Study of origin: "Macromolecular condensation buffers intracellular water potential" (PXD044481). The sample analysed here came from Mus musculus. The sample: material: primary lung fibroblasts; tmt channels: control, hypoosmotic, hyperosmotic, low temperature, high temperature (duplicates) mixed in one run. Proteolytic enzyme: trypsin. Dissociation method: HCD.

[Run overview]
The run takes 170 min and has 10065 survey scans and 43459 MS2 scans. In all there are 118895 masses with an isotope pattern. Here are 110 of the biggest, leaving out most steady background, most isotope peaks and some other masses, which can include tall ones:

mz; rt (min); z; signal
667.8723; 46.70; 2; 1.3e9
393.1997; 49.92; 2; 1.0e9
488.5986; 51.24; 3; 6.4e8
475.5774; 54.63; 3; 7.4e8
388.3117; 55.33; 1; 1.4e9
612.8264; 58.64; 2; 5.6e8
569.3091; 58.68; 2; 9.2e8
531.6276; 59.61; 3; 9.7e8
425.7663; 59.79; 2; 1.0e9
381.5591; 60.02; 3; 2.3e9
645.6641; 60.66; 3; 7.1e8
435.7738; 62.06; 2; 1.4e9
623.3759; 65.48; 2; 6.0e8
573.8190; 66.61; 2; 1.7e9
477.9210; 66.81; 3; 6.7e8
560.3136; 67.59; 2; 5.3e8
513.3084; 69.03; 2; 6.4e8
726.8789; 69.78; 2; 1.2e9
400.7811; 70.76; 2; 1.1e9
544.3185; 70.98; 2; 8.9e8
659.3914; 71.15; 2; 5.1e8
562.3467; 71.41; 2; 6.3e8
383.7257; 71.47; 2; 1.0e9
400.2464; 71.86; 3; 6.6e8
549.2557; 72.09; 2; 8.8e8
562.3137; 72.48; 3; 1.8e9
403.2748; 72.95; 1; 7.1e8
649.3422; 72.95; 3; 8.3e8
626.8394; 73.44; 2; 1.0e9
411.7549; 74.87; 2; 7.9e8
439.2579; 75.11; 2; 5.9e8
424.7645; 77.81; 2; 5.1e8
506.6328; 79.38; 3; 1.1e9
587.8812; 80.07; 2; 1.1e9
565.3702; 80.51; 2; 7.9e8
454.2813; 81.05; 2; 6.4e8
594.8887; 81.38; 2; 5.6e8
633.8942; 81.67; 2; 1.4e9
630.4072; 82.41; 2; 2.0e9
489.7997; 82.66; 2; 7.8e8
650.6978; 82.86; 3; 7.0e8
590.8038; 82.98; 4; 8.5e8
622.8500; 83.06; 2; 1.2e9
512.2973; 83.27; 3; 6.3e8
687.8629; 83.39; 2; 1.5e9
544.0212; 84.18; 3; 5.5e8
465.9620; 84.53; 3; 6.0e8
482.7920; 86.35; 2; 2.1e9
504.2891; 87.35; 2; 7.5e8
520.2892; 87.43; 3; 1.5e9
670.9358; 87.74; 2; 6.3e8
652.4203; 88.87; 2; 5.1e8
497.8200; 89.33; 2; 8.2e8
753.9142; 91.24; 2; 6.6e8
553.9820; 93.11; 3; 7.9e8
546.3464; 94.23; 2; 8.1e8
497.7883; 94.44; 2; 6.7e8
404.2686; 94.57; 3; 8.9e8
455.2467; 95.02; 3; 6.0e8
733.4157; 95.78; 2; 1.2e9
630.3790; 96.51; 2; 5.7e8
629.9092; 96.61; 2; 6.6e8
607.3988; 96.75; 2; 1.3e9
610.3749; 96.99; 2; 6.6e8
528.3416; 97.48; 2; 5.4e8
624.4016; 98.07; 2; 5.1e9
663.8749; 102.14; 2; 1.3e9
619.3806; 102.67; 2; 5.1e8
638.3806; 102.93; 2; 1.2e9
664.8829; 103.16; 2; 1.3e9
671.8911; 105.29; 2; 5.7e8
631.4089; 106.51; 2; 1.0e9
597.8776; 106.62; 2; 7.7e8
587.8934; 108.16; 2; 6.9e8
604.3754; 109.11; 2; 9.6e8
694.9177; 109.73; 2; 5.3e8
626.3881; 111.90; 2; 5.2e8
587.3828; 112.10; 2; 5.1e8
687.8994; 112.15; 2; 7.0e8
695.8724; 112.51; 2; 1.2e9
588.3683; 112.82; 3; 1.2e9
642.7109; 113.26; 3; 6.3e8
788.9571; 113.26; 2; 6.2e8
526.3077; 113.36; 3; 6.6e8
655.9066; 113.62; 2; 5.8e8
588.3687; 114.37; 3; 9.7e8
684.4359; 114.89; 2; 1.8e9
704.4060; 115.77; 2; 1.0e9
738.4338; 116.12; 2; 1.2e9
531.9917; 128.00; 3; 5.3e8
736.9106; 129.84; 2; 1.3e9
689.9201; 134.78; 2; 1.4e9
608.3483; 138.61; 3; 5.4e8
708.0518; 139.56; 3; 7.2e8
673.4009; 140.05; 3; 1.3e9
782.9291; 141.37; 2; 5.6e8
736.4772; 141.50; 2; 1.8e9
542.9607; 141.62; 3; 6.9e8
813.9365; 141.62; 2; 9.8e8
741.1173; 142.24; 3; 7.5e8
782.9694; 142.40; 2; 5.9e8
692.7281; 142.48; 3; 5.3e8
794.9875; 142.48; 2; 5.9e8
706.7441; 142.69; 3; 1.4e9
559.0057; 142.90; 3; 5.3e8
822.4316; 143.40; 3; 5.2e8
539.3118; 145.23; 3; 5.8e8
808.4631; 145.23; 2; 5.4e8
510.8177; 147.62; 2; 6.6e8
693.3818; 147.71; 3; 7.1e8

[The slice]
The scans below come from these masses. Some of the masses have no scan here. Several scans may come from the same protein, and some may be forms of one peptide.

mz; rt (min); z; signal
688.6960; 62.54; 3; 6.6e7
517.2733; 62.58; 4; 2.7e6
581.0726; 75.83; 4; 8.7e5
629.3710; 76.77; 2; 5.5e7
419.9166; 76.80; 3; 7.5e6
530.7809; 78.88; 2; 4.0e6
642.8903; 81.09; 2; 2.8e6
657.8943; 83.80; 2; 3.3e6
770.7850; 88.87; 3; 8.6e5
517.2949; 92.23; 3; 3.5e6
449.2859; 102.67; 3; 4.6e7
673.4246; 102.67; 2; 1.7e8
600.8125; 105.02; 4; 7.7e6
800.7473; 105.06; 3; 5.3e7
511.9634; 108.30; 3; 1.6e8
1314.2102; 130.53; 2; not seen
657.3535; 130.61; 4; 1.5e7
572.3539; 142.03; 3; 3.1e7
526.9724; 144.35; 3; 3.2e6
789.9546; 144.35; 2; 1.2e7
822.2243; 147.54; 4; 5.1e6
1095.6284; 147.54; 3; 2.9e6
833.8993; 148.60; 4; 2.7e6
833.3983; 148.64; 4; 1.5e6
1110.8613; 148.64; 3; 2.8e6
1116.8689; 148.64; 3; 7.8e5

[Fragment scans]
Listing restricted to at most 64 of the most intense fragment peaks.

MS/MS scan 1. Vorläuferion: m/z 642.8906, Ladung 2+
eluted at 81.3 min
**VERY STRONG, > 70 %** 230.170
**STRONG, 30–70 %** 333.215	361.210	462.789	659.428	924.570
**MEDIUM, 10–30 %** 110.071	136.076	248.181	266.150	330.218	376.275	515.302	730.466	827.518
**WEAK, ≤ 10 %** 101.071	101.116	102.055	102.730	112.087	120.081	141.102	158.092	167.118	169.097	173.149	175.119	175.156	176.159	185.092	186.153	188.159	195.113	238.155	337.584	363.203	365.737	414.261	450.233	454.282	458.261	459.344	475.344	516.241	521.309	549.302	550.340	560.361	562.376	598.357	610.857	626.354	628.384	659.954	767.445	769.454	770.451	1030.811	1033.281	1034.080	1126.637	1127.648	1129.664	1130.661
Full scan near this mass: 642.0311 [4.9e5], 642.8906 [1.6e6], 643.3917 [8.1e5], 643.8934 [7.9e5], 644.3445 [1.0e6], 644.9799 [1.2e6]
Peptide call: (tmt)-MPPAPSVK(tmt) [99%]
Protein: BAR/IMD domain-containing adapter protein 2-like 1 (Baiap2l1, Q9DBJ3)
Fragment annotation:
ion	m/z
whole tag	230.170
y4	659.428
y7^2+	462.789
b1	361.210
y7	924.570
a1	333.215
y1	376.275
y4^2+	330.218
y6	827.518
PPA internal	266.150
y5	730.466
PP internal	195.113
y2	475.344
y3	562.376
PA-CO internal	141.102
PA internal	169.097
b4	626.354
b2	458.261
PPAPSV internal	549.302
PP-CO internal	167.118
a4	598.357
y5^2+	365.737
y6^2+	414.261
PPAPS internal	450.233
PS internal	185.092
PPAP internal	363.203

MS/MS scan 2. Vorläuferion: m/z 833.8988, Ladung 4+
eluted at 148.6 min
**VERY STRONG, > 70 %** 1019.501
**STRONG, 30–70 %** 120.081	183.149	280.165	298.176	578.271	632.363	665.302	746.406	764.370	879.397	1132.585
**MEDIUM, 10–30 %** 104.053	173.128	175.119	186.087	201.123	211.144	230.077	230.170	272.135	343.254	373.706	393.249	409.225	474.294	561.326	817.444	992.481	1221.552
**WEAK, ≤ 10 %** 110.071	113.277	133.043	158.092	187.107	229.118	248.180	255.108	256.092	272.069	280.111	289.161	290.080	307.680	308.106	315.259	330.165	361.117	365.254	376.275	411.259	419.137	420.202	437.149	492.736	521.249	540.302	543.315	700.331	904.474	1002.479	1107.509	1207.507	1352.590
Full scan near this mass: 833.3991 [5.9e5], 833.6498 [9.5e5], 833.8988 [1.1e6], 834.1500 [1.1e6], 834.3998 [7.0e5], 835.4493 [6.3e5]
Peptide call: (tmt)-LMSANASDLPLSIEC(cam)FMNDIDVSGTMNR via the M+2 peak [99%]
Protein: Heat shock 70 kDa protein 4 (Hspa4, Q61316)
Fragment annotation:
ion	m/z
b8	1019.501
y6	665.302
b5	746.406
y8	879.397
PLS-H2O internal	280.165
imm F	120.081
y7	764.370
LP-CO internal	183.149
b4	632.363
b9	1132.585
PLS internal	298.176
y5	578.271
b3	561.326
LP internal	211.144
LS internal	201.123
y1	175.119
imm M	104.053
b2	474.294
whole tag	230.170
b1	343.254
y9	992.481
b6	817.444
LS-CO internal	173.128
y11	1221.552
y2-NH3	272.135
ND internal	230.077
AN internal	186.087
PLSIE internal	540.302
C(cam)F-CO internal	280.111
imm C(cam)	133.043
EC(cam) internal	290.080
C(cam)F internal	308.106
y10	1107.509
y2	289.161
y1-NH3	158.092
b3-H2O	543.315
VS internal	187.107
b8-NH3	1002.479
y4	521.249
EC(cam)F-H2O internal	419.137
y12	1352.590
y3	420.202
MND internal	361.117
DL internal	229.118
b7	904.474
EC(cam)-H2O internal	272.069
PLSIEC(cam) internal	700.331
EC(cam)F internal	437.149
SIE internal	330.165
LPLS internal	411.259
a1	315.259

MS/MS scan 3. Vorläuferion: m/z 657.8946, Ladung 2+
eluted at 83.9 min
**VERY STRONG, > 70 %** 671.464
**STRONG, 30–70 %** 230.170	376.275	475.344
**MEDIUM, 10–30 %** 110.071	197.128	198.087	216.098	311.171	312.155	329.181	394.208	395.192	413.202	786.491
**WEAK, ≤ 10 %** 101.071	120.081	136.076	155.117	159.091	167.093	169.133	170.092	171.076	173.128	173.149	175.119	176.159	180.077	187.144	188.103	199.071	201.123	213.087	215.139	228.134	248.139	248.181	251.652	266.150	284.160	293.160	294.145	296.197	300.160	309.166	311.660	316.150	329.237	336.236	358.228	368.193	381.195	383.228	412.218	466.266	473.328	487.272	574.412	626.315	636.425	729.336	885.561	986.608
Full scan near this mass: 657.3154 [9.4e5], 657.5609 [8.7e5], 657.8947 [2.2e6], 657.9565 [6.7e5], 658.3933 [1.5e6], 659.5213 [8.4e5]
Peptide call: QSLTVDPVVK(tmt) [99%]
Protein: Heat shock 70 kDa protein 4 (Hspa4, Q61316)
Fragment annotation:
ion	m/z
y4	671.464
y1	376.275
whole tag	230.170
y2	475.344
b2-H2O	198.087
y5	786.491
b2	216.098
b3-H2O	311.171
b4-NH3	413.202
PV internal	197.128
b3	329.181
b3-NH3	312.155
y3	574.412
SL-CO internal	173.128
b4-H2O	412.218
SL internal	201.123
PV-CO internal	169.133
a2	188.103
a1	101.071
b6-H2O	626.315
LT internal	215.139
TVD internal	316.150
y7	986.608
b2-NH3	199.071
y6	885.561
LT-CO internal	187.144
DP internal	213.087
PVV internal	296.197

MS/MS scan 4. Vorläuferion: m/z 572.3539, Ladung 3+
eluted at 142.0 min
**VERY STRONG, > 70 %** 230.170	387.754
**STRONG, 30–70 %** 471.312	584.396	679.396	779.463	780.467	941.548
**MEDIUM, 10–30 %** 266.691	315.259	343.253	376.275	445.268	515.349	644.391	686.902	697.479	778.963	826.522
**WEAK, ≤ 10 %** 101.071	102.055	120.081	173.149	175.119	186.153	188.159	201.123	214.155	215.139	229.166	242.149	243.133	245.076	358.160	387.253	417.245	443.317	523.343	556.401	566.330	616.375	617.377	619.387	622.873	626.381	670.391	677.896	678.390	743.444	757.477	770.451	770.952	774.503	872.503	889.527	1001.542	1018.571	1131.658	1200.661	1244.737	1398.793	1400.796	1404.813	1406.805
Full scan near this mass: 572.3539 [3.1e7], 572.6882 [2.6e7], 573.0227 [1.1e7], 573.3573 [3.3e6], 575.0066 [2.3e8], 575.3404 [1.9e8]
Peptide call: (tmt)-LQLLEDLERK(tmt) [99%]
Protein: Laminin subunit beta-1 (Lamb1, P02469)
Fragment annotation:
ion	m/z
whole tag	230.170
y4^2+	387.754
b6	941.548
b2	471.312
b3	584.396
y1	376.275
b1	343.253
y5^2+	445.268
y2^2+	266.691
b4	697.479
y3-NH3	644.391
y9^2+	686.902
a1	315.259
y2-NH3	515.349
b5	826.522
imm E	102.055
imm Q	101.071
y5-NH3	872.503
y9-NH3^2+	678.390
a3	556.401
QL internal	242.149
y8^2+	622.873
y6	1018.571
y4-NH3	757.477
y7	1131.658
y6-NH3	1001.542
LED internal	358.160
LE internal	243.133
y8	1244.737
QL-CO internal	214.155
b9^2+	670.391
y7^2+	566.330
y4	774.503
y9-H2O^2+	677.896
LE-CO internal	215.139
ED internal	245.076
y5	889.527
a2	443.317

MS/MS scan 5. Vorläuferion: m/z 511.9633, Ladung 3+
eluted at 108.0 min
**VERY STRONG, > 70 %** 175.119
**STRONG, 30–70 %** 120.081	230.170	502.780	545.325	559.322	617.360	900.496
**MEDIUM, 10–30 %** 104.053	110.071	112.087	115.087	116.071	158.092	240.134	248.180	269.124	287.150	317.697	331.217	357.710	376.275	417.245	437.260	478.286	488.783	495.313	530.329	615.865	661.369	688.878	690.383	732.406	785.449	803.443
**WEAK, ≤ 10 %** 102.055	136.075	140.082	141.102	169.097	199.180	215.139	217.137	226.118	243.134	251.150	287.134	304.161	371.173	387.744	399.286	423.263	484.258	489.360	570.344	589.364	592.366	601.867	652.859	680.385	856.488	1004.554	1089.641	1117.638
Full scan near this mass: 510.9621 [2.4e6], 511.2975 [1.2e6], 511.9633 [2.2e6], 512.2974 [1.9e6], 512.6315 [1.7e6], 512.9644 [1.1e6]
Peptide call: (tmt)-TFRPAAMLIER [99%]
Protein: Laminin subunit beta-1 (Lamb1, P02469)
Fragment annotation:
ion	m/z
y1	175.119
y8	900.496
b3-NH3	617.360
b8^2+	559.322
b7^2+	502.780
whole tag	230.170
imm F	120.081
imm R-NH3	112.087
y6	732.406
b1	331.217
y5	661.369
b3^2+	317.697
y4	530.329
imm M	104.053
b4-NH3^2+	357.710
y1-NH3	158.092
b2	478.286
y7	803.443
y3	417.245
b6^2+	437.260
b9^2+	615.865
PAA internal	240.134
b5-NH3	785.449
b7	1004.554
PA internal	169.097
imm E	102.055
y2-NH3	287.134
b10^2+	680.385
b6-NH3	856.488
a8	1089.641
PA-CO internal	141.102
y2	304.161
b8	1117.638
IE internal	243.134
IE-CO internal	215.139
PAAML internal	484.258
PAAM internal	371.173

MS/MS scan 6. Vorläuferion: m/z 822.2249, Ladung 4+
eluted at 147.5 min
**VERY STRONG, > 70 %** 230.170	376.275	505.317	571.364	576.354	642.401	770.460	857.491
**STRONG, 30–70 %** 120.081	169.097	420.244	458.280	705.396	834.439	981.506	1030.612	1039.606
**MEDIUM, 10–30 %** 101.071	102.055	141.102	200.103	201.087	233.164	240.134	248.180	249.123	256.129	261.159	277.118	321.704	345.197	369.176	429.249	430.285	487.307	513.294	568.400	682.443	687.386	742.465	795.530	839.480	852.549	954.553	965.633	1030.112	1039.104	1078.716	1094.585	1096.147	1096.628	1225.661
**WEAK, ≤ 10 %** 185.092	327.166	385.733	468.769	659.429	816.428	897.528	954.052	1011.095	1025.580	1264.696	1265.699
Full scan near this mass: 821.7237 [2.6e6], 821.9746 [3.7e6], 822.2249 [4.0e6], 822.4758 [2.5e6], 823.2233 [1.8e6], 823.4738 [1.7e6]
Peptide call: (tmt)-DILAQSPAAEPLK(tmt)NIGILFEEAEK(tmt) via the M+2 peak [99%]
Protein: Laminin subunit beta-1 (Lamb1, P02469)
Fragment annotation:
ion	m/z
y1	376.275
b3	571.364
whole tag	230.170
b6	857.491
y2	505.317
y3	576.354
b4	642.401
b5	770.460
imm F	120.081
y4	705.396
b2	458.280
PA internal	169.097
y5	834.439
y14^2+ M+1	1030.612
b16^2+ M+1	1039.606
y6	981.506
PAA internal	240.134
b1	345.197
b6-H2O	839.480
PAAE internal	369.176
PLK(tmt)NIG internal	852.549
PA-CO internal	141.102
FE internal	277.118
b7	954.553
PLK(tmt)N internal	682.443
SPA internal	256.129
AE internal	201.087
LF-CO internal	233.164
y14^2+	1030.112
FE-CO internal	249.123
PLK(tmt) internal	568.400
b16^2+	1039.104
PLK(tmt)NI internal	795.530
b10	1225.661
imm Q	101.071
a2	430.285
y2-H2O	487.307
y7	1094.585
LF internal	261.159
imm E	102.055
y4-H2O	687.386
AQ internal	200.103
a5	742.465
y5-H2O	816.428
b14^2+	954.052
b8	1025.580
y9 M+1	1265.699
SP internal	185.092
SPAA internal	327.166
y9	1264.696

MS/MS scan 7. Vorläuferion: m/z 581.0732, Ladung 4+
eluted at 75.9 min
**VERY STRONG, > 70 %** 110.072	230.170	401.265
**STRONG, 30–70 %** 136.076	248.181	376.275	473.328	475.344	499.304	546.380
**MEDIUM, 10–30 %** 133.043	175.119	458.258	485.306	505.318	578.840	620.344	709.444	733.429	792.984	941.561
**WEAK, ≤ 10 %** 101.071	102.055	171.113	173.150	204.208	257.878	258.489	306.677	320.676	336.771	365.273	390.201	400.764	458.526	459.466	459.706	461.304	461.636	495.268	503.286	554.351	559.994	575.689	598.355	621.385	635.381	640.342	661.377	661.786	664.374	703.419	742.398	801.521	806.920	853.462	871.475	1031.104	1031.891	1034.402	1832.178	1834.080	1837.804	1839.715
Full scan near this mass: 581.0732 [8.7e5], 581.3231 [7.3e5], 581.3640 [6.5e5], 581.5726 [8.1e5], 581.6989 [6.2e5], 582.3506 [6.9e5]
Peptide call: (tmt)-C(cam)IHK(tmt)PTC(cam)QEYAVK(tmt) [99%]
Protein: Phosphorylase b kinase gamma catalytic chain, skeletal muscle/heart isoform (Phkg1, P07934)
Fragment annotation:
ion	m/z
whole tag	230.170
imm H	110.072
y1	376.275
b4^2+	499.304
y2	475.344
imm Y	136.076
y3	546.380
y4	709.444
imm C(cam)	133.043
b1	390.201
b9^2+	806.920
b8^3+	495.268
b8^2+	742.398
imm E	102.055
b2	503.286
b3	640.342
b3^2+	320.676
b6^2+	598.355
imm Q	101.071

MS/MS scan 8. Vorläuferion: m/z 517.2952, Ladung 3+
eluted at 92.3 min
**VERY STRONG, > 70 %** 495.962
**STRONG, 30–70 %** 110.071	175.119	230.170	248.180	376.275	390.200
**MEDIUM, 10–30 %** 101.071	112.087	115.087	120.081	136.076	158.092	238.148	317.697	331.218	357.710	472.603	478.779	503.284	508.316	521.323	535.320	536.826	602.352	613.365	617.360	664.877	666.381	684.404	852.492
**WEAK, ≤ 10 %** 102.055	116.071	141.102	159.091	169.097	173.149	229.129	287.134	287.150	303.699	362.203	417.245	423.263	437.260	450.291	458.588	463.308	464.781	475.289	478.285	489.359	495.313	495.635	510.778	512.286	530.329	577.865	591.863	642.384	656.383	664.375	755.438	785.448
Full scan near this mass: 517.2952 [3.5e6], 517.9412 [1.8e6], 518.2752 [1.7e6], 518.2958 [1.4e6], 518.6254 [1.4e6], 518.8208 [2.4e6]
Relative to scan 5, this peptide measures about 16.00 Da heavier. Recurring here: scan 5's b1, b2, b3^2+, b6^2+, y1, y3 and y4. Moved by the same mass, divided by the ion's charge: scan 5's b7^2+ to 510.778.
Peptide call: (tmt)-TFRPAAM(ox)LIER [99%]
Protein: Laminin subunit beta-1 (Lamb1, P02469)
Fragment annotation:
ion	m/z
p-CH4SO^3+	495.962
y1	175.119
whole tag	230.170
y8-CH4SO	852.492
b3-NH3	617.360
imm F	120.081
b3^2+	317.697
y6-CH4SO	684.404
imm R-NH3	112.087
y5-CH4SO	613.365
b4-NH3^2+	357.710
y1-NH3	158.092
b1	331.218
imm E	102.055
y4	530.329
b2	478.285
b7^2+	510.778
y3	417.245
b6^2+	437.260
a2	450.291
y7-CH4SO	755.438
y2-NH3	287.134
b5-NH3	785.448

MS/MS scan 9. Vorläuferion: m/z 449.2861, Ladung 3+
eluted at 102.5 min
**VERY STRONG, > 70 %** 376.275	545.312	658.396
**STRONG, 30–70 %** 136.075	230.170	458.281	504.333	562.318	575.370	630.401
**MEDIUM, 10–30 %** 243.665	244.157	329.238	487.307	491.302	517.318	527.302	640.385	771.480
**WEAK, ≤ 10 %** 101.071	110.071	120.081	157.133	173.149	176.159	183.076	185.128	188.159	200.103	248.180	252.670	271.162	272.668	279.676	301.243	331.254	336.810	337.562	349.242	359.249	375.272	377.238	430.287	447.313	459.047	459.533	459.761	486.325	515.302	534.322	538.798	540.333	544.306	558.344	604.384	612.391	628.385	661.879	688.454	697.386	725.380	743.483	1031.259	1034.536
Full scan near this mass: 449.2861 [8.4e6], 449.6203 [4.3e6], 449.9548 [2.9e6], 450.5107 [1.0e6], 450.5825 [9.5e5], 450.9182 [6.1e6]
Peptide call: (tmt)-VESLIAQK(tmt) [99%]
Protein: Laminin subunit beta-1 (Lamb1, P02469)
Fragment annotation:
ion	m/z
b3	545.312
y1	376.275
b4	658.396
y3	575.370
whole tag	230.170
y2	504.333
a4	630.401
b2	458.281
y2-NH3	487.307
b3-H2O	527.302
b4-H2O	640.385
a3	517.318
b1	329.238
b5	771.480
y2-NH3^2+	244.157
a1	301.243
a2	430.287
y2-H2O	486.325
y3-NH3	558.344
AQ internal	200.103
imm Q	101.071
IA-CO internal	157.133
y4	688.454
IA internal	185.128
y1-NH3	359.249
a5	743.483
y3-NH3^2+	279.676
y2^2+	252.670

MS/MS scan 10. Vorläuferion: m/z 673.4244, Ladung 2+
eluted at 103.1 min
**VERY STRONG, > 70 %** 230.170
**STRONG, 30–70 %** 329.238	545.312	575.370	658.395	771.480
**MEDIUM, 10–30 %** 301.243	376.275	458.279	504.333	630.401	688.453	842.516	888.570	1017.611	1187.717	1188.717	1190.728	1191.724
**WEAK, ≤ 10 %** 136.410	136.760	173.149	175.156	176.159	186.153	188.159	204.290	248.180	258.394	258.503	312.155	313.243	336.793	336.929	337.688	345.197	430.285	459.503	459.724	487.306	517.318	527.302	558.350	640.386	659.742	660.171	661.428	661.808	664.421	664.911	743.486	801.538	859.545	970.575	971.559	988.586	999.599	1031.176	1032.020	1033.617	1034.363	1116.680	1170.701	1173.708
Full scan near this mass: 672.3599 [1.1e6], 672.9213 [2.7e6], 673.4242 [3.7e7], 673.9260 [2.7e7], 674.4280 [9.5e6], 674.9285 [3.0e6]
Same neutral mass as scan 9, at another charge. The peaks in common include scan 9's b2, b3, b4, b5, y1, y2, y3 and y4.
Peptide call: (tmt)-VESLIAQK(tmt) [99%]
Protein: Laminin subunit beta-1 (Lamb1, P02469)
Fragment annotation:
ion	m/z
whole tag	230.170
b4	658.395
y3	575.370
b5	771.480
b3	545.312
b1	329.238
y1	376.275
b2	458.279
y2	504.333
a1	301.243
b6	842.516
y4	688.453
y7	1017.611
y6	888.570
a4	630.401
b7	970.575
a2	430.285
y5	801.538
b4-H2O	640.386
a3	517.318
a5	743.486
y2-NH3	487.306
p-H2O^2+	664.421
b3-H2O	527.302
p-NH3^2+	664.911
y7-H2O	999.599

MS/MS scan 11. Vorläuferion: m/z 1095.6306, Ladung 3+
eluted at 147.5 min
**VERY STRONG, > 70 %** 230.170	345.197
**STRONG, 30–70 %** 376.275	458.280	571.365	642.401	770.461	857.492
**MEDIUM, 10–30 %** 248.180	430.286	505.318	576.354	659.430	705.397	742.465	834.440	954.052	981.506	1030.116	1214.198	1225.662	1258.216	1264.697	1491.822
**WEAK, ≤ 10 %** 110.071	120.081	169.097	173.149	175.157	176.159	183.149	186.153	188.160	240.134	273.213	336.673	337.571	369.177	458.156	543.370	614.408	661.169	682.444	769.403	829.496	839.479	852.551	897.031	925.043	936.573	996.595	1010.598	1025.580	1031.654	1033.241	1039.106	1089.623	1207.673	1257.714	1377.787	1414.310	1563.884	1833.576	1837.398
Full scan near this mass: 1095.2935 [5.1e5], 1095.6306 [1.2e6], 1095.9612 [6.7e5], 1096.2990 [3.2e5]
Peptide call: (tmt)-DILAQSPAAEPLK(tmt)NIGILFEEAEK(tmt) via the M+1 peak [99%]
Protein: Laminin subunit beta-1 (Lamb1, P02469)
Fragment annotation:
ion	m/z
whole tag	230.170
b1	345.197
b3	571.365
b2	458.280
b4	642.401
b5	770.461
y1	376.275
b6	857.492
y14^2+	1030.116
y9	1264.697
a2	430.286
y3	576.354
y18^2+	1214.198
y6	981.506
y4	705.397
b14^2+	954.052
y2	505.318
b10	1225.662
a5	742.465
y11	1491.822
y19^2+ M+1	1258.216
y5	834.440
imm F	120.081
b6-H2O	839.479
a3	543.370
y10	1377.787
PAAE internal	369.177
b16^2+	1039.106
PLK(tmt)N internal	682.444
p-NH3^3+	1089.623
b13^2+	897.031
a6	829.496
b8	1025.580
y19^2+	1257.714
PAA internal	240.134
y8	1207.673
y12^2+	925.043
b15^2+	1010.598
PLK(tmt)NIG internal	852.551
PA internal	169.097
a4	614.408

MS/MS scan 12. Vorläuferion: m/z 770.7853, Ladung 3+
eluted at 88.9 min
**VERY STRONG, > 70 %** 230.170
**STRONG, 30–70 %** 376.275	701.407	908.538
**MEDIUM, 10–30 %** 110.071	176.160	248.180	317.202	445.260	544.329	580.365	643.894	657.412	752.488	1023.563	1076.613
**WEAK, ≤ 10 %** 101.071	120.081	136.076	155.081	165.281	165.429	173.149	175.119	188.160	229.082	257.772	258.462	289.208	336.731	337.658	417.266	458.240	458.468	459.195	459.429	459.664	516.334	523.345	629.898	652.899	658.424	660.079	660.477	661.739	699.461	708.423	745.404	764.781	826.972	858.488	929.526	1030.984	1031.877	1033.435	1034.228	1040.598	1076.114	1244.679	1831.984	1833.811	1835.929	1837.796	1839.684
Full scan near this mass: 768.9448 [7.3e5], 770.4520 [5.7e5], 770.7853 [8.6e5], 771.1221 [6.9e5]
Peptide call: (tmt)-SQVISNAK(tmt)N(deam)TVQGFK(tmt) via the M+1 peak [90%]
Protein: Heat shock 70 kDa protein 4 (Hspa4, Q61316)
Fragment annotation:
ion	m/z
whole tag	230.170
b9^2+	701.407
y6	908.538
y1	376.275
b2	445.260
b3	544.329
y3	580.365
b8^2+	643.894
y7	1023.563
b4	657.412
b1	317.202
b6	858.488
y4	708.423
imm F	120.081
p-NH3^3+	764.781
imm Q	101.071
a3	516.334
a2	417.266
y11^2+	826.972
y2	523.345
a1	289.208
b7	929.526

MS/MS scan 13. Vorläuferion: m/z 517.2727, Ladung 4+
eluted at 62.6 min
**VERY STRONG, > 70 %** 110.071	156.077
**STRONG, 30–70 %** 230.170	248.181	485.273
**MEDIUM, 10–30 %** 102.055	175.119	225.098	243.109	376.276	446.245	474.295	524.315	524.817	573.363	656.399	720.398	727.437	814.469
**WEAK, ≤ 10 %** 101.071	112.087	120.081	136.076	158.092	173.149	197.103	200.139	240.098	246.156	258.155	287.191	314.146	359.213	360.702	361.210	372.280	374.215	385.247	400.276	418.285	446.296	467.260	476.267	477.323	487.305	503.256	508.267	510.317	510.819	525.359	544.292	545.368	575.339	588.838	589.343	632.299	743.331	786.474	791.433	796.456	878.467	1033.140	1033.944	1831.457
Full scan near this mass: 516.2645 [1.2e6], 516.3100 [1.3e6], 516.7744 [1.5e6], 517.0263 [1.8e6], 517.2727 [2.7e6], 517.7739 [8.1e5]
Peptide call: (tmt)-ESPFK(tmt)EQQEEQAR via the M+2 peak [60%]; else (tmt)-ESPFK(tmt)EQ(deam)QEEQAR via the M+1 peak [15%]; else (tmt)-ESPFK(tmt)EQQ(deam)EEQAR via the M+1 peak [10%]
The extra dalton could be deamidation or an isotope peak.
Protein: Laminin subunit beta-1 (Lamb1, P02469)
Fragment annotation for the leading candidate:
ion	m/z
whole tag	230.170
b2	446.245
b5^2+ M+1	524.817
y1	175.119
b5^2+	524.315
imm E	102.055
imm Q	101.071
imm F	120.081
y5	632.299
y4	503.256
b6^2+ M+1	589.343
y3	374.215
b6^2+	588.838
b1	359.213
y2	246.156
y6-NH3	743.331
y1-NH3	158.092
imm R-NH3	112.087

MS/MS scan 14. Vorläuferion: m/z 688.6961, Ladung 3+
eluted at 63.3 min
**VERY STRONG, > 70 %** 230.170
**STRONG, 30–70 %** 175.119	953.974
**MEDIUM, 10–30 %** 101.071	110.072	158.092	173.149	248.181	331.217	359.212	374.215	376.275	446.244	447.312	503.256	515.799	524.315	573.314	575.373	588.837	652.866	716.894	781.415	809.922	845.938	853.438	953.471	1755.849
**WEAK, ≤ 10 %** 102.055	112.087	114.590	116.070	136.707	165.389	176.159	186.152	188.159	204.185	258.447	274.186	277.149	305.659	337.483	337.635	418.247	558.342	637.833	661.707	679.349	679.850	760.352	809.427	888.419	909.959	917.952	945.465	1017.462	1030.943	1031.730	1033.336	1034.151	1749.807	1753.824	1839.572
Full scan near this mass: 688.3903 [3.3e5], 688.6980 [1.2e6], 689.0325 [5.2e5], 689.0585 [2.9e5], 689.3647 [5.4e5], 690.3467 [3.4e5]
Peptide call: (tmt)-ESPFK(tmt)EQQEEQAR [99%]
Protein: Laminin subunit beta-1 (Lamb1, P02469)
Fragment annotation:
ion	m/z
whole tag	230.170
y1	175.119
b1	359.212
b2	446.244
b5-NH3^2+	515.799
b5^2+	524.315
y11^2+	809.922
a1	331.217
b9^2+	781.415
b6^2+	588.837
y12^2+	853.438
imm Q	101.071
y1-NH3	158.092
b8^2+	716.894
b10^2+	845.938
b7^2+	652.866
y4	503.256
y3	374.215
y8	1017.462
y7	888.419
imm R-NH3	112.087
y9-NH3^2+ M+1	679.850
b11^2+	909.959
y9-NH3^2+	679.349
a2	418.247
imm E	102.055
y6	760.352

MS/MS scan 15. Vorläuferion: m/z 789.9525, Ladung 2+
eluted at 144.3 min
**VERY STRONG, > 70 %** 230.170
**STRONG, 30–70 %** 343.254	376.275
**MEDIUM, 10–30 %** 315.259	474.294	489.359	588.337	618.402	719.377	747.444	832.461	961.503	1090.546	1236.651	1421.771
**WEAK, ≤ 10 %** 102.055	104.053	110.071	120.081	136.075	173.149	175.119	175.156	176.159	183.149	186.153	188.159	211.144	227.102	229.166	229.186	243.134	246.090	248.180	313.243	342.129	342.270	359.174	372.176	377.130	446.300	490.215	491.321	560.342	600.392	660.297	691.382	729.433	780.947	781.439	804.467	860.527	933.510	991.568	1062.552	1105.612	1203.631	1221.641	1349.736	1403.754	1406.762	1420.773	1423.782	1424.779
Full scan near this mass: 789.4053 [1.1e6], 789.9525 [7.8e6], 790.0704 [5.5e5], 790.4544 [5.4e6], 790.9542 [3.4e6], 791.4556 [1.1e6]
Peptide call: (tmt)-IMNMIEEIK(tmt) [99%]
Protein: BAR/IMD domain-containing adapter protein 2-like 1 (Baiap2l1, Q9DBJ3)
Fragment annotation:
ion	m/z
whole tag	230.170
y1	376.275
b1	343.254
a1	315.259
b3	588.337
b4	719.377
y2	489.359
b7	1090.546
y4	747.444
b2	474.294
b6	961.503
b5	832.461
y8	1236.651
y3	618.402
a4	691.382
y5	860.527
MN internal	246.090
y7	1105.612
y6	991.568
b8	1203.631
MNM internal	377.130
p-NH3^2+	781.439
a3	560.342
a7	1062.552
a5	804.467
imm M	104.053
a2	446.300
y4-H2O	729.433
a6	933.510
NMI internal	359.174
imm E	102.055
y3-H2O	600.392
IEE internal	372.176
MNMI internal	490.215
p-H2O^2+	780.947
IE internal	243.134

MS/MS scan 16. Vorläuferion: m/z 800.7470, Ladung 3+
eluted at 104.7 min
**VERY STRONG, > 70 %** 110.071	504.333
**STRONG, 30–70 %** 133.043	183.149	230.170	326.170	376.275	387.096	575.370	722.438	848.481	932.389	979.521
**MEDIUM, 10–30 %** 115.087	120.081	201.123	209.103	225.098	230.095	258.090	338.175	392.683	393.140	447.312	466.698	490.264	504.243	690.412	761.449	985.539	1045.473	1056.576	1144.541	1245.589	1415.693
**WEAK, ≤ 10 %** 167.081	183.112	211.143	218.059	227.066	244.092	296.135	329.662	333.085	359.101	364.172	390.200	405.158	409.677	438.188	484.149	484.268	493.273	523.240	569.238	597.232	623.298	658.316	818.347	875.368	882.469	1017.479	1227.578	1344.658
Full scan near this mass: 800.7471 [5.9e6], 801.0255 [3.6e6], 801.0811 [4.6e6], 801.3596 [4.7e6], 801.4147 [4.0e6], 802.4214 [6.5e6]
Peptide call: (tmt)-C(cam)GGPGC(cam)GGLVTVAHSAWQK(tmt) [99%]
Protein: Laminin subunit beta-1 (Lamb1, P02469)
Fragment annotation:
ion	m/z
y2	504.333
imm H	110.071
y1	376.275
b8	932.389
whole tag	230.170
imm C(cam)	133.043
y5	848.481
b9	1045.473
y3	690.412
y4	761.449
b3	504.243
y6	985.539
AH internal	209.103
y7	1056.576
VT internal	201.123
b10	1144.541
HS internal	225.098
b11	1245.589
b13	1415.693
b6	818.347
a9	1017.479
b1	390.200
b5	658.316
y6^2+	493.273
b7	875.368
AHS internal	296.135
GC(cam) internal	218.059
y6-H2O^2+	484.268
b12	1344.658
b11-H2O	1227.578
VT-H2O internal	183.112

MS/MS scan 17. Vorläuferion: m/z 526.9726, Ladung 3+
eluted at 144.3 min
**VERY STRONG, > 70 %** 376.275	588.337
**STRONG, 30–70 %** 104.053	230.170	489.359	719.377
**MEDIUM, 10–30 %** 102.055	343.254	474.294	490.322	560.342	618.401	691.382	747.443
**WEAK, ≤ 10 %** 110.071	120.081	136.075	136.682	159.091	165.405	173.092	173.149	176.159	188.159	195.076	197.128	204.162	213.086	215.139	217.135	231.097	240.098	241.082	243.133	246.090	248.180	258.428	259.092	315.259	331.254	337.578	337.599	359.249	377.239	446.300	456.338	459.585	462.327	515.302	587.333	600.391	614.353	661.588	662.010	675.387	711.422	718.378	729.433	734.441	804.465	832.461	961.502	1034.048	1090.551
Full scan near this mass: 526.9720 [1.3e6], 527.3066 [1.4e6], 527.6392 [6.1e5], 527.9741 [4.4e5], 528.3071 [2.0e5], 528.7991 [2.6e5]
The same neutral mass as scan 15, in a different charge state and at about the same time. Recurring here: that scan's b4, b5, b6, b7, y1, y2, y3 and y4.
Peptide call: (tmt)-IMNMIEEIK(tmt) [99%]
Protein: BAR/IMD domain-containing adapter protein 2-like 1 (Baiap2l1, Q9DBJ3)
Fragment annotation:
ion	m/z
b3	588.337
y1	376.275
b4	719.377
imm M	104.053
whole tag	230.170
y2	489.359
y4	747.443
a4	691.382
b2	474.294
b1	343.254
y3	618.401
imm E	102.055
a3	560.342
a1	315.259
b5	832.461
y4-H2O	729.433
EE-H2O internal	241.082
y3-H2O	600.391
IE-CO internal	215.139
b6	961.502
EE internal	259.092
EE-CO internal	231.097
IE internal	243.133
a5	804.465
y1-NH3	359.249
a2	446.300
b7	1090.551
MN internal	246.090

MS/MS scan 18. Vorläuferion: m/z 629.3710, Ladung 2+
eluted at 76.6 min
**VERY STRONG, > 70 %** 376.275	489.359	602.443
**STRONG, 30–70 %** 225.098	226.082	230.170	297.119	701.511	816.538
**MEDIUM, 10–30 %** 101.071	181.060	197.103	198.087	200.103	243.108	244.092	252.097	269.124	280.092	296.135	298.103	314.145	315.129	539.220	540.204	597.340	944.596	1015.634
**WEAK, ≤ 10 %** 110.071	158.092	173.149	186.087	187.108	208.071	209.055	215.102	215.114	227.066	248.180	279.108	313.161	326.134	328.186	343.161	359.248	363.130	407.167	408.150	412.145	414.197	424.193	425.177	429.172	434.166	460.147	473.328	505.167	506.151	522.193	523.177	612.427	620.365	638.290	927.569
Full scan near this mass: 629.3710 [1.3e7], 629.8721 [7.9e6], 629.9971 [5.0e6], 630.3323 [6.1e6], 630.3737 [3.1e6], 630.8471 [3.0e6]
Peptide call: QNAQDVLLK(tmt) [99%]
Protein: Laminin subunit beta-1 (Lamb1, P02469)
Fragment annotation:
ion	m/z
y1	376.275
y2	489.359
y3	602.443
whole tag	230.170
b3-NH3	297.119
b2-NH3	226.082
y4	701.511
y5	816.538
b2-H2O	225.098
b3	314.145
b2	243.108
a1	101.071
b5-NH3	540.204
b3-H2O	296.135
QD internal	244.092
b5-H2O	539.220
AQD internal	315.129
AQ internal	200.103
y7	1015.634
y6	944.596
b4-NH3	425.177
p-H2O^2+	620.365
QDV internal	343.161
b4-H2O	424.193
y6-NH3	927.569
DV internal	215.102
NA internal	186.087
DVL internal	328.186
NAQD internal	429.172
DV-CO internal	187.108
AQDV internal	414.197
a2	215.114
b6-H2O	638.290
NA-CO internal	158.092
y1-NH3	359.248

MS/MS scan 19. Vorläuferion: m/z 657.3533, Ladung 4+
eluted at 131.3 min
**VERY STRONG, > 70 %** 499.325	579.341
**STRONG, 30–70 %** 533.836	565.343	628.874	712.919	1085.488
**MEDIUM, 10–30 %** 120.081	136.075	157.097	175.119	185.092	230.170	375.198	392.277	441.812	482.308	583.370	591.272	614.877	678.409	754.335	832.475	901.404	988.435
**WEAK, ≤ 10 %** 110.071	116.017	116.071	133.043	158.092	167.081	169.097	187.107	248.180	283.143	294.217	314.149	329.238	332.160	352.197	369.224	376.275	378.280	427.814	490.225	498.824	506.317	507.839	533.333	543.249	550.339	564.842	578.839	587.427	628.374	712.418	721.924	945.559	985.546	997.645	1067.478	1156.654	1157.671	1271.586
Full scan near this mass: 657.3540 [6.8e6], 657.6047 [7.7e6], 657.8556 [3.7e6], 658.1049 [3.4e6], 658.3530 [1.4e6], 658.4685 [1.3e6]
Peptide call: (tmt)-K(tmt)PVVDC(cam)VVSVPSFYTDAER [99%]
Protein: Heat shock 70 kDa protein 4 (Hspa4, Q61316)
Fragment annotation:
ion	m/z
b6^2+	579.341
b5^2+	499.325
b9-H2O^2+	712.919
b7^2+	628.874
y9	1085.488
y3	375.198
y1	175.119
imm F	120.081
y8	988.435
b8^2+	678.409
b4^2+	441.812
whole tag	230.170
y6	754.335
b3^2+	392.277
imm Y	136.075
PS internal	185.092
y7	901.404
y5	591.272
PS-CO internal	157.097
b1	587.427
PS-H2O internal	167.081
imm C(cam)	133.043
b9^2+	721.924
PSF-H2O internal	314.149
y4	490.225
y9-H2O	1067.478
PSF internal	332.160
b1^2+	294.217
y11	1271.586
y1-NH3	158.092
b6	1157.671
VS-H2O internal	169.097
y9^2+	543.249
b5	997.645
VS internal	187.107

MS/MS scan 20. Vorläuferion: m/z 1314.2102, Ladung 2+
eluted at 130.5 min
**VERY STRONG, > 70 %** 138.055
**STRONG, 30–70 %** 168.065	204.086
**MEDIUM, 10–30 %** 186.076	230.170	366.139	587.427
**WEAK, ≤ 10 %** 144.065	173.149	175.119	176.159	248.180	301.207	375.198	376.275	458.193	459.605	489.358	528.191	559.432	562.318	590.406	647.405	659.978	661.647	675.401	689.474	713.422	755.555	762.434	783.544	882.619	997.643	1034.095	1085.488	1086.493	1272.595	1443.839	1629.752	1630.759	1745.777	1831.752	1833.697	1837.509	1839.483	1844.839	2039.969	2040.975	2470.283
Peptide call: (tmt)-K(tmt)PVVDC(cam)VVSVPSFYTDAER via the M+1 peak [75%]
Protein: Heat shock 70 kDa protein 4 (Hspa4, Q61316), if the peptide is right
Fragment annotation:
ion	m/z
whole tag	230.170
b1	587.427
y18 M+1	2040.975
y3	375.198
a1	559.432
y1	175.119
y14 M+1	1630.759
b5	997.643
y9 M+1	1086.493
y9	1085.488
y14	1629.752
y18	2039.969
b3	783.544
a3	755.555
b4	882.619

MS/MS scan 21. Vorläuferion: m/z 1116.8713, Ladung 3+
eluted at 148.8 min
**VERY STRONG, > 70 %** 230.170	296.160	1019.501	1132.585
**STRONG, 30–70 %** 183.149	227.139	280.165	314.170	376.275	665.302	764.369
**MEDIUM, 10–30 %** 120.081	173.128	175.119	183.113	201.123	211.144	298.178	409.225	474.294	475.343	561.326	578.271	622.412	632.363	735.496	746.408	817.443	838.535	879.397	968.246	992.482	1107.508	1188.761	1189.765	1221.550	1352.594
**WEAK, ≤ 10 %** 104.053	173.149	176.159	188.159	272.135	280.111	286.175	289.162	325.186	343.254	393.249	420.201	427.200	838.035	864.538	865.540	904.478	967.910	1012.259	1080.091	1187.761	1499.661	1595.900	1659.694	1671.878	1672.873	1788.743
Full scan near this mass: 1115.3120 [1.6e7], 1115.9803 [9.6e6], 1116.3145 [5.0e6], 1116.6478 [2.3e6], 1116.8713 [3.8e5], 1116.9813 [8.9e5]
Peptide call: (tmt)-LMSANASDLP(ox)LSIEC(cam)FMNDIDVSGTMNR via the M+2 peak [90%]
Protein: Heat shock 70 kDa protein 4 (Hspa4, Q61316)
Fragment annotation:
ion	m/z
b8	1019.501
whole tag	230.170
b9	1132.585
P(ox)LS-H2O internal	296.160
LP(ox) internal	227.139
P(ox)LS internal	314.170
y6	665.302
y7	764.369
b5	746.408
y8	879.397
y5	578.271
LS-H2O internal	183.113
b6	817.443
y1	175.119
LS internal	201.123
b4	632.363
y9	992.482
y11	1221.550
y12	1352.594
y10	1107.508
b3	561.326
LS-CO internal	173.128
b2	474.294
imm F	120.081
imm M	104.053
y2-NH3	272.135
b1	343.254
y14	1659.694
y3	420.201
y2	289.162
y13	1499.661
b7	904.478
y15	1788.743

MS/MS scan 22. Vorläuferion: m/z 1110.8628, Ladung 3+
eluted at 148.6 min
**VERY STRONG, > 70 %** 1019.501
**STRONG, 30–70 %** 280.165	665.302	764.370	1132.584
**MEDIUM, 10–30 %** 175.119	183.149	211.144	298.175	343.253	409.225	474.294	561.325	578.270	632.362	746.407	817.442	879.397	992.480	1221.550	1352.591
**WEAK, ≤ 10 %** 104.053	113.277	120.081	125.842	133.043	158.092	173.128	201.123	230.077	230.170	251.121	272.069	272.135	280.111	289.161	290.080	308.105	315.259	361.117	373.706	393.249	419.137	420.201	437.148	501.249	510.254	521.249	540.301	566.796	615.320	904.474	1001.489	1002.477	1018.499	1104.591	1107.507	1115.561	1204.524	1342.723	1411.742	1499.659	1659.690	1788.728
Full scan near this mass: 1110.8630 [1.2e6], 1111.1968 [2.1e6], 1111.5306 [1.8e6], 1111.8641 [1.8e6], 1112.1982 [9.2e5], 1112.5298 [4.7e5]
Peptide call: (tmt)-LMSANASDLPLSIEC(cam)FMNDIDVSGTMNR [99%]
Protein: Heat shock 70 kDa protein 4 (Hspa4, Q61316)
Fragment annotation:
ion	m/z
b8	1019.501
b9	1132.584
PLS-H2O internal	280.165
y6	665.302
y7	764.370
b5	746.407
y8	879.397
LP-CO internal	183.149
PLS internal	298.175
y9	992.480
y5	578.270
y1	175.119
b4	632.362
LP internal	211.144
b6	817.442
y11	1221.550
b2	474.294
b3	561.325
b1	343.253
y12	1352.591
LS internal	201.123
whole tag	230.170
y10	1107.507
imm F	120.081
y2-NH3	272.135
b7	904.474
C(cam)F-CO internal	280.111
LS-CO internal	173.128
y3	420.201
y2	289.161
EC(cam) internal	290.080
C(cam)F internal	308.105
b8-NH3	1002.477
y13	1499.659
a9	1104.591
PLSIE internal	540.301
EC(cam)F-H2O internal	419.137
y14	1659.690
b11	1342.723
b12-H2O	1411.742
b8-H2O	1001.489
imm C(cam)	133.043
y4	521.249
EC(cam)-H2O internal	272.069
y15	1788.728
MND internal	361.117
y1-NH3	158.092
EC(cam)F internal	437.148
imm M	104.053
y11-NH3	1204.524
b9-NH3	1115.561
a1	315.259
ND internal	230.077

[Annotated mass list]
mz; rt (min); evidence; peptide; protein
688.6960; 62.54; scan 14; (tmt)-ESPFK(tmt)EQQEEQAR; Lamb1
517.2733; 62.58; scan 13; (tmt)-ESPFK(tmt)EQQEEQAR via the M+2 peak (uncertain); Lamb1
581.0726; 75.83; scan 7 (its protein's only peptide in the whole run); (tmt)-C(cam)IHK(tmt)PTC(cam)QEYAVK(tmt); Phkg1 (rests on one peptide)
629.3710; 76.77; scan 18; QNAQDVLLK(tmt); Lamb1
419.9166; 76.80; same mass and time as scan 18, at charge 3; QNAQDVLLK(tmt); Lamb1
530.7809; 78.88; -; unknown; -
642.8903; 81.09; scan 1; (tmt)-MPPAPSVK(tmt); Baiap2l1
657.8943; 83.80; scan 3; QSLTVDPVVK(tmt); Hspa4
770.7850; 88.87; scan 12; (tmt)-SQVISNAK(tmt)N(deam)TVQGFK(tmt) via the M+1 peak; Hspa4
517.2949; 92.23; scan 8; (tmt)-TFRPAAM(ox)LIER; Lamb1
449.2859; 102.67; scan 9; (tmt)-VESLIAQK(tmt); Lamb1
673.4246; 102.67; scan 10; (tmt)-VESLIAQK(tmt); Lamb1
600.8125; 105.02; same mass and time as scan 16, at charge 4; (tmt)-C(cam)GGPGC(cam)GGLVTVAHSAWQK(tmt); Lamb1
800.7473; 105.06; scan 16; (tmt)-C(cam)GGPGC(cam)GGLVTVAHSAWQK(tmt); Lamb1
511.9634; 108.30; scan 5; (tmt)-TFRPAAMLIER; Lamb1
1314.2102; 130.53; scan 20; (tmt)-K(tmt)PVVDC(cam)VVSVPSFYTDAER via the M+1 peak (uncertain); Hspa4, if the peptide is right
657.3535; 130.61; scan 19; (tmt)-K(tmt)PVVDC(cam)VVSVPSFYTDAER; Hspa4
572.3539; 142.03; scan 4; (tmt)-LQLLEDLERK(tmt); Lamb1
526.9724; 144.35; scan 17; (tmt)-IMNMIEEIK(tmt); Baiap2l1
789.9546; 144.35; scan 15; (tmt)-IMNMIEEIK(tmt); Baiap2l1
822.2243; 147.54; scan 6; (tmt)-DILAQSPAAEPLK(tmt)NIGILFEEAEK(tmt) via the M+2 peak; Lamb1
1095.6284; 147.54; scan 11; (tmt)-DILAQSPAAEPLK(tmt)NIGILFEEAEK(tmt) via the M+1 peak; Lamb1
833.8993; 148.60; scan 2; (tmt)-LMSANASDLPLSIEC(cam)FMNDIDVSGTMNR via the M+2 peak; Hspa4
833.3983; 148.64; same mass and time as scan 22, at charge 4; (tmt)-LMSANASDLPLSIEC(cam)FMNDIDVSGTMNR; Hspa4
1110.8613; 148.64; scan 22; (tmt)-LMSANASDLPLSIEC(cam)FMNDIDVSGTMNR; Hspa4
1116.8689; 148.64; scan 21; (tmt)-LMSANASDLP(ox)LSIEC(cam)FMNDIDVSGTMNR via the M+2 peak; Hspa4

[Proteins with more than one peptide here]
- Scans 1, 15 and 17: 2 peptides of BAR/IMD domain-containing adapter protein 2-like 1 (Baiap2l1, Q9DBJ3). These scans cover residues 239-247 and 284-291 of its 514 residues.
- Scans 2, 3, 12, 19, 21 and 22: 4 peptides of Heat shock 70 kDa protein 4 (Hspa4, Q61316). These scans cover residues 54-68, 135-153, 276-303 and 756-765 of its 841 residues. Scan 20 may belong here too.
- Scans 4, 5, 6, 8, 9, 10, 11, 13, 14, 16 and 18: 7 peptides of Laminin subunit beta-1 (Lamb1, P02469). These scans cover residues 142-152, 1232-1255, 1364-1376, 1425-1443, 1477-1485, 1701-1708 and 1737-1746 of its 1786 residues.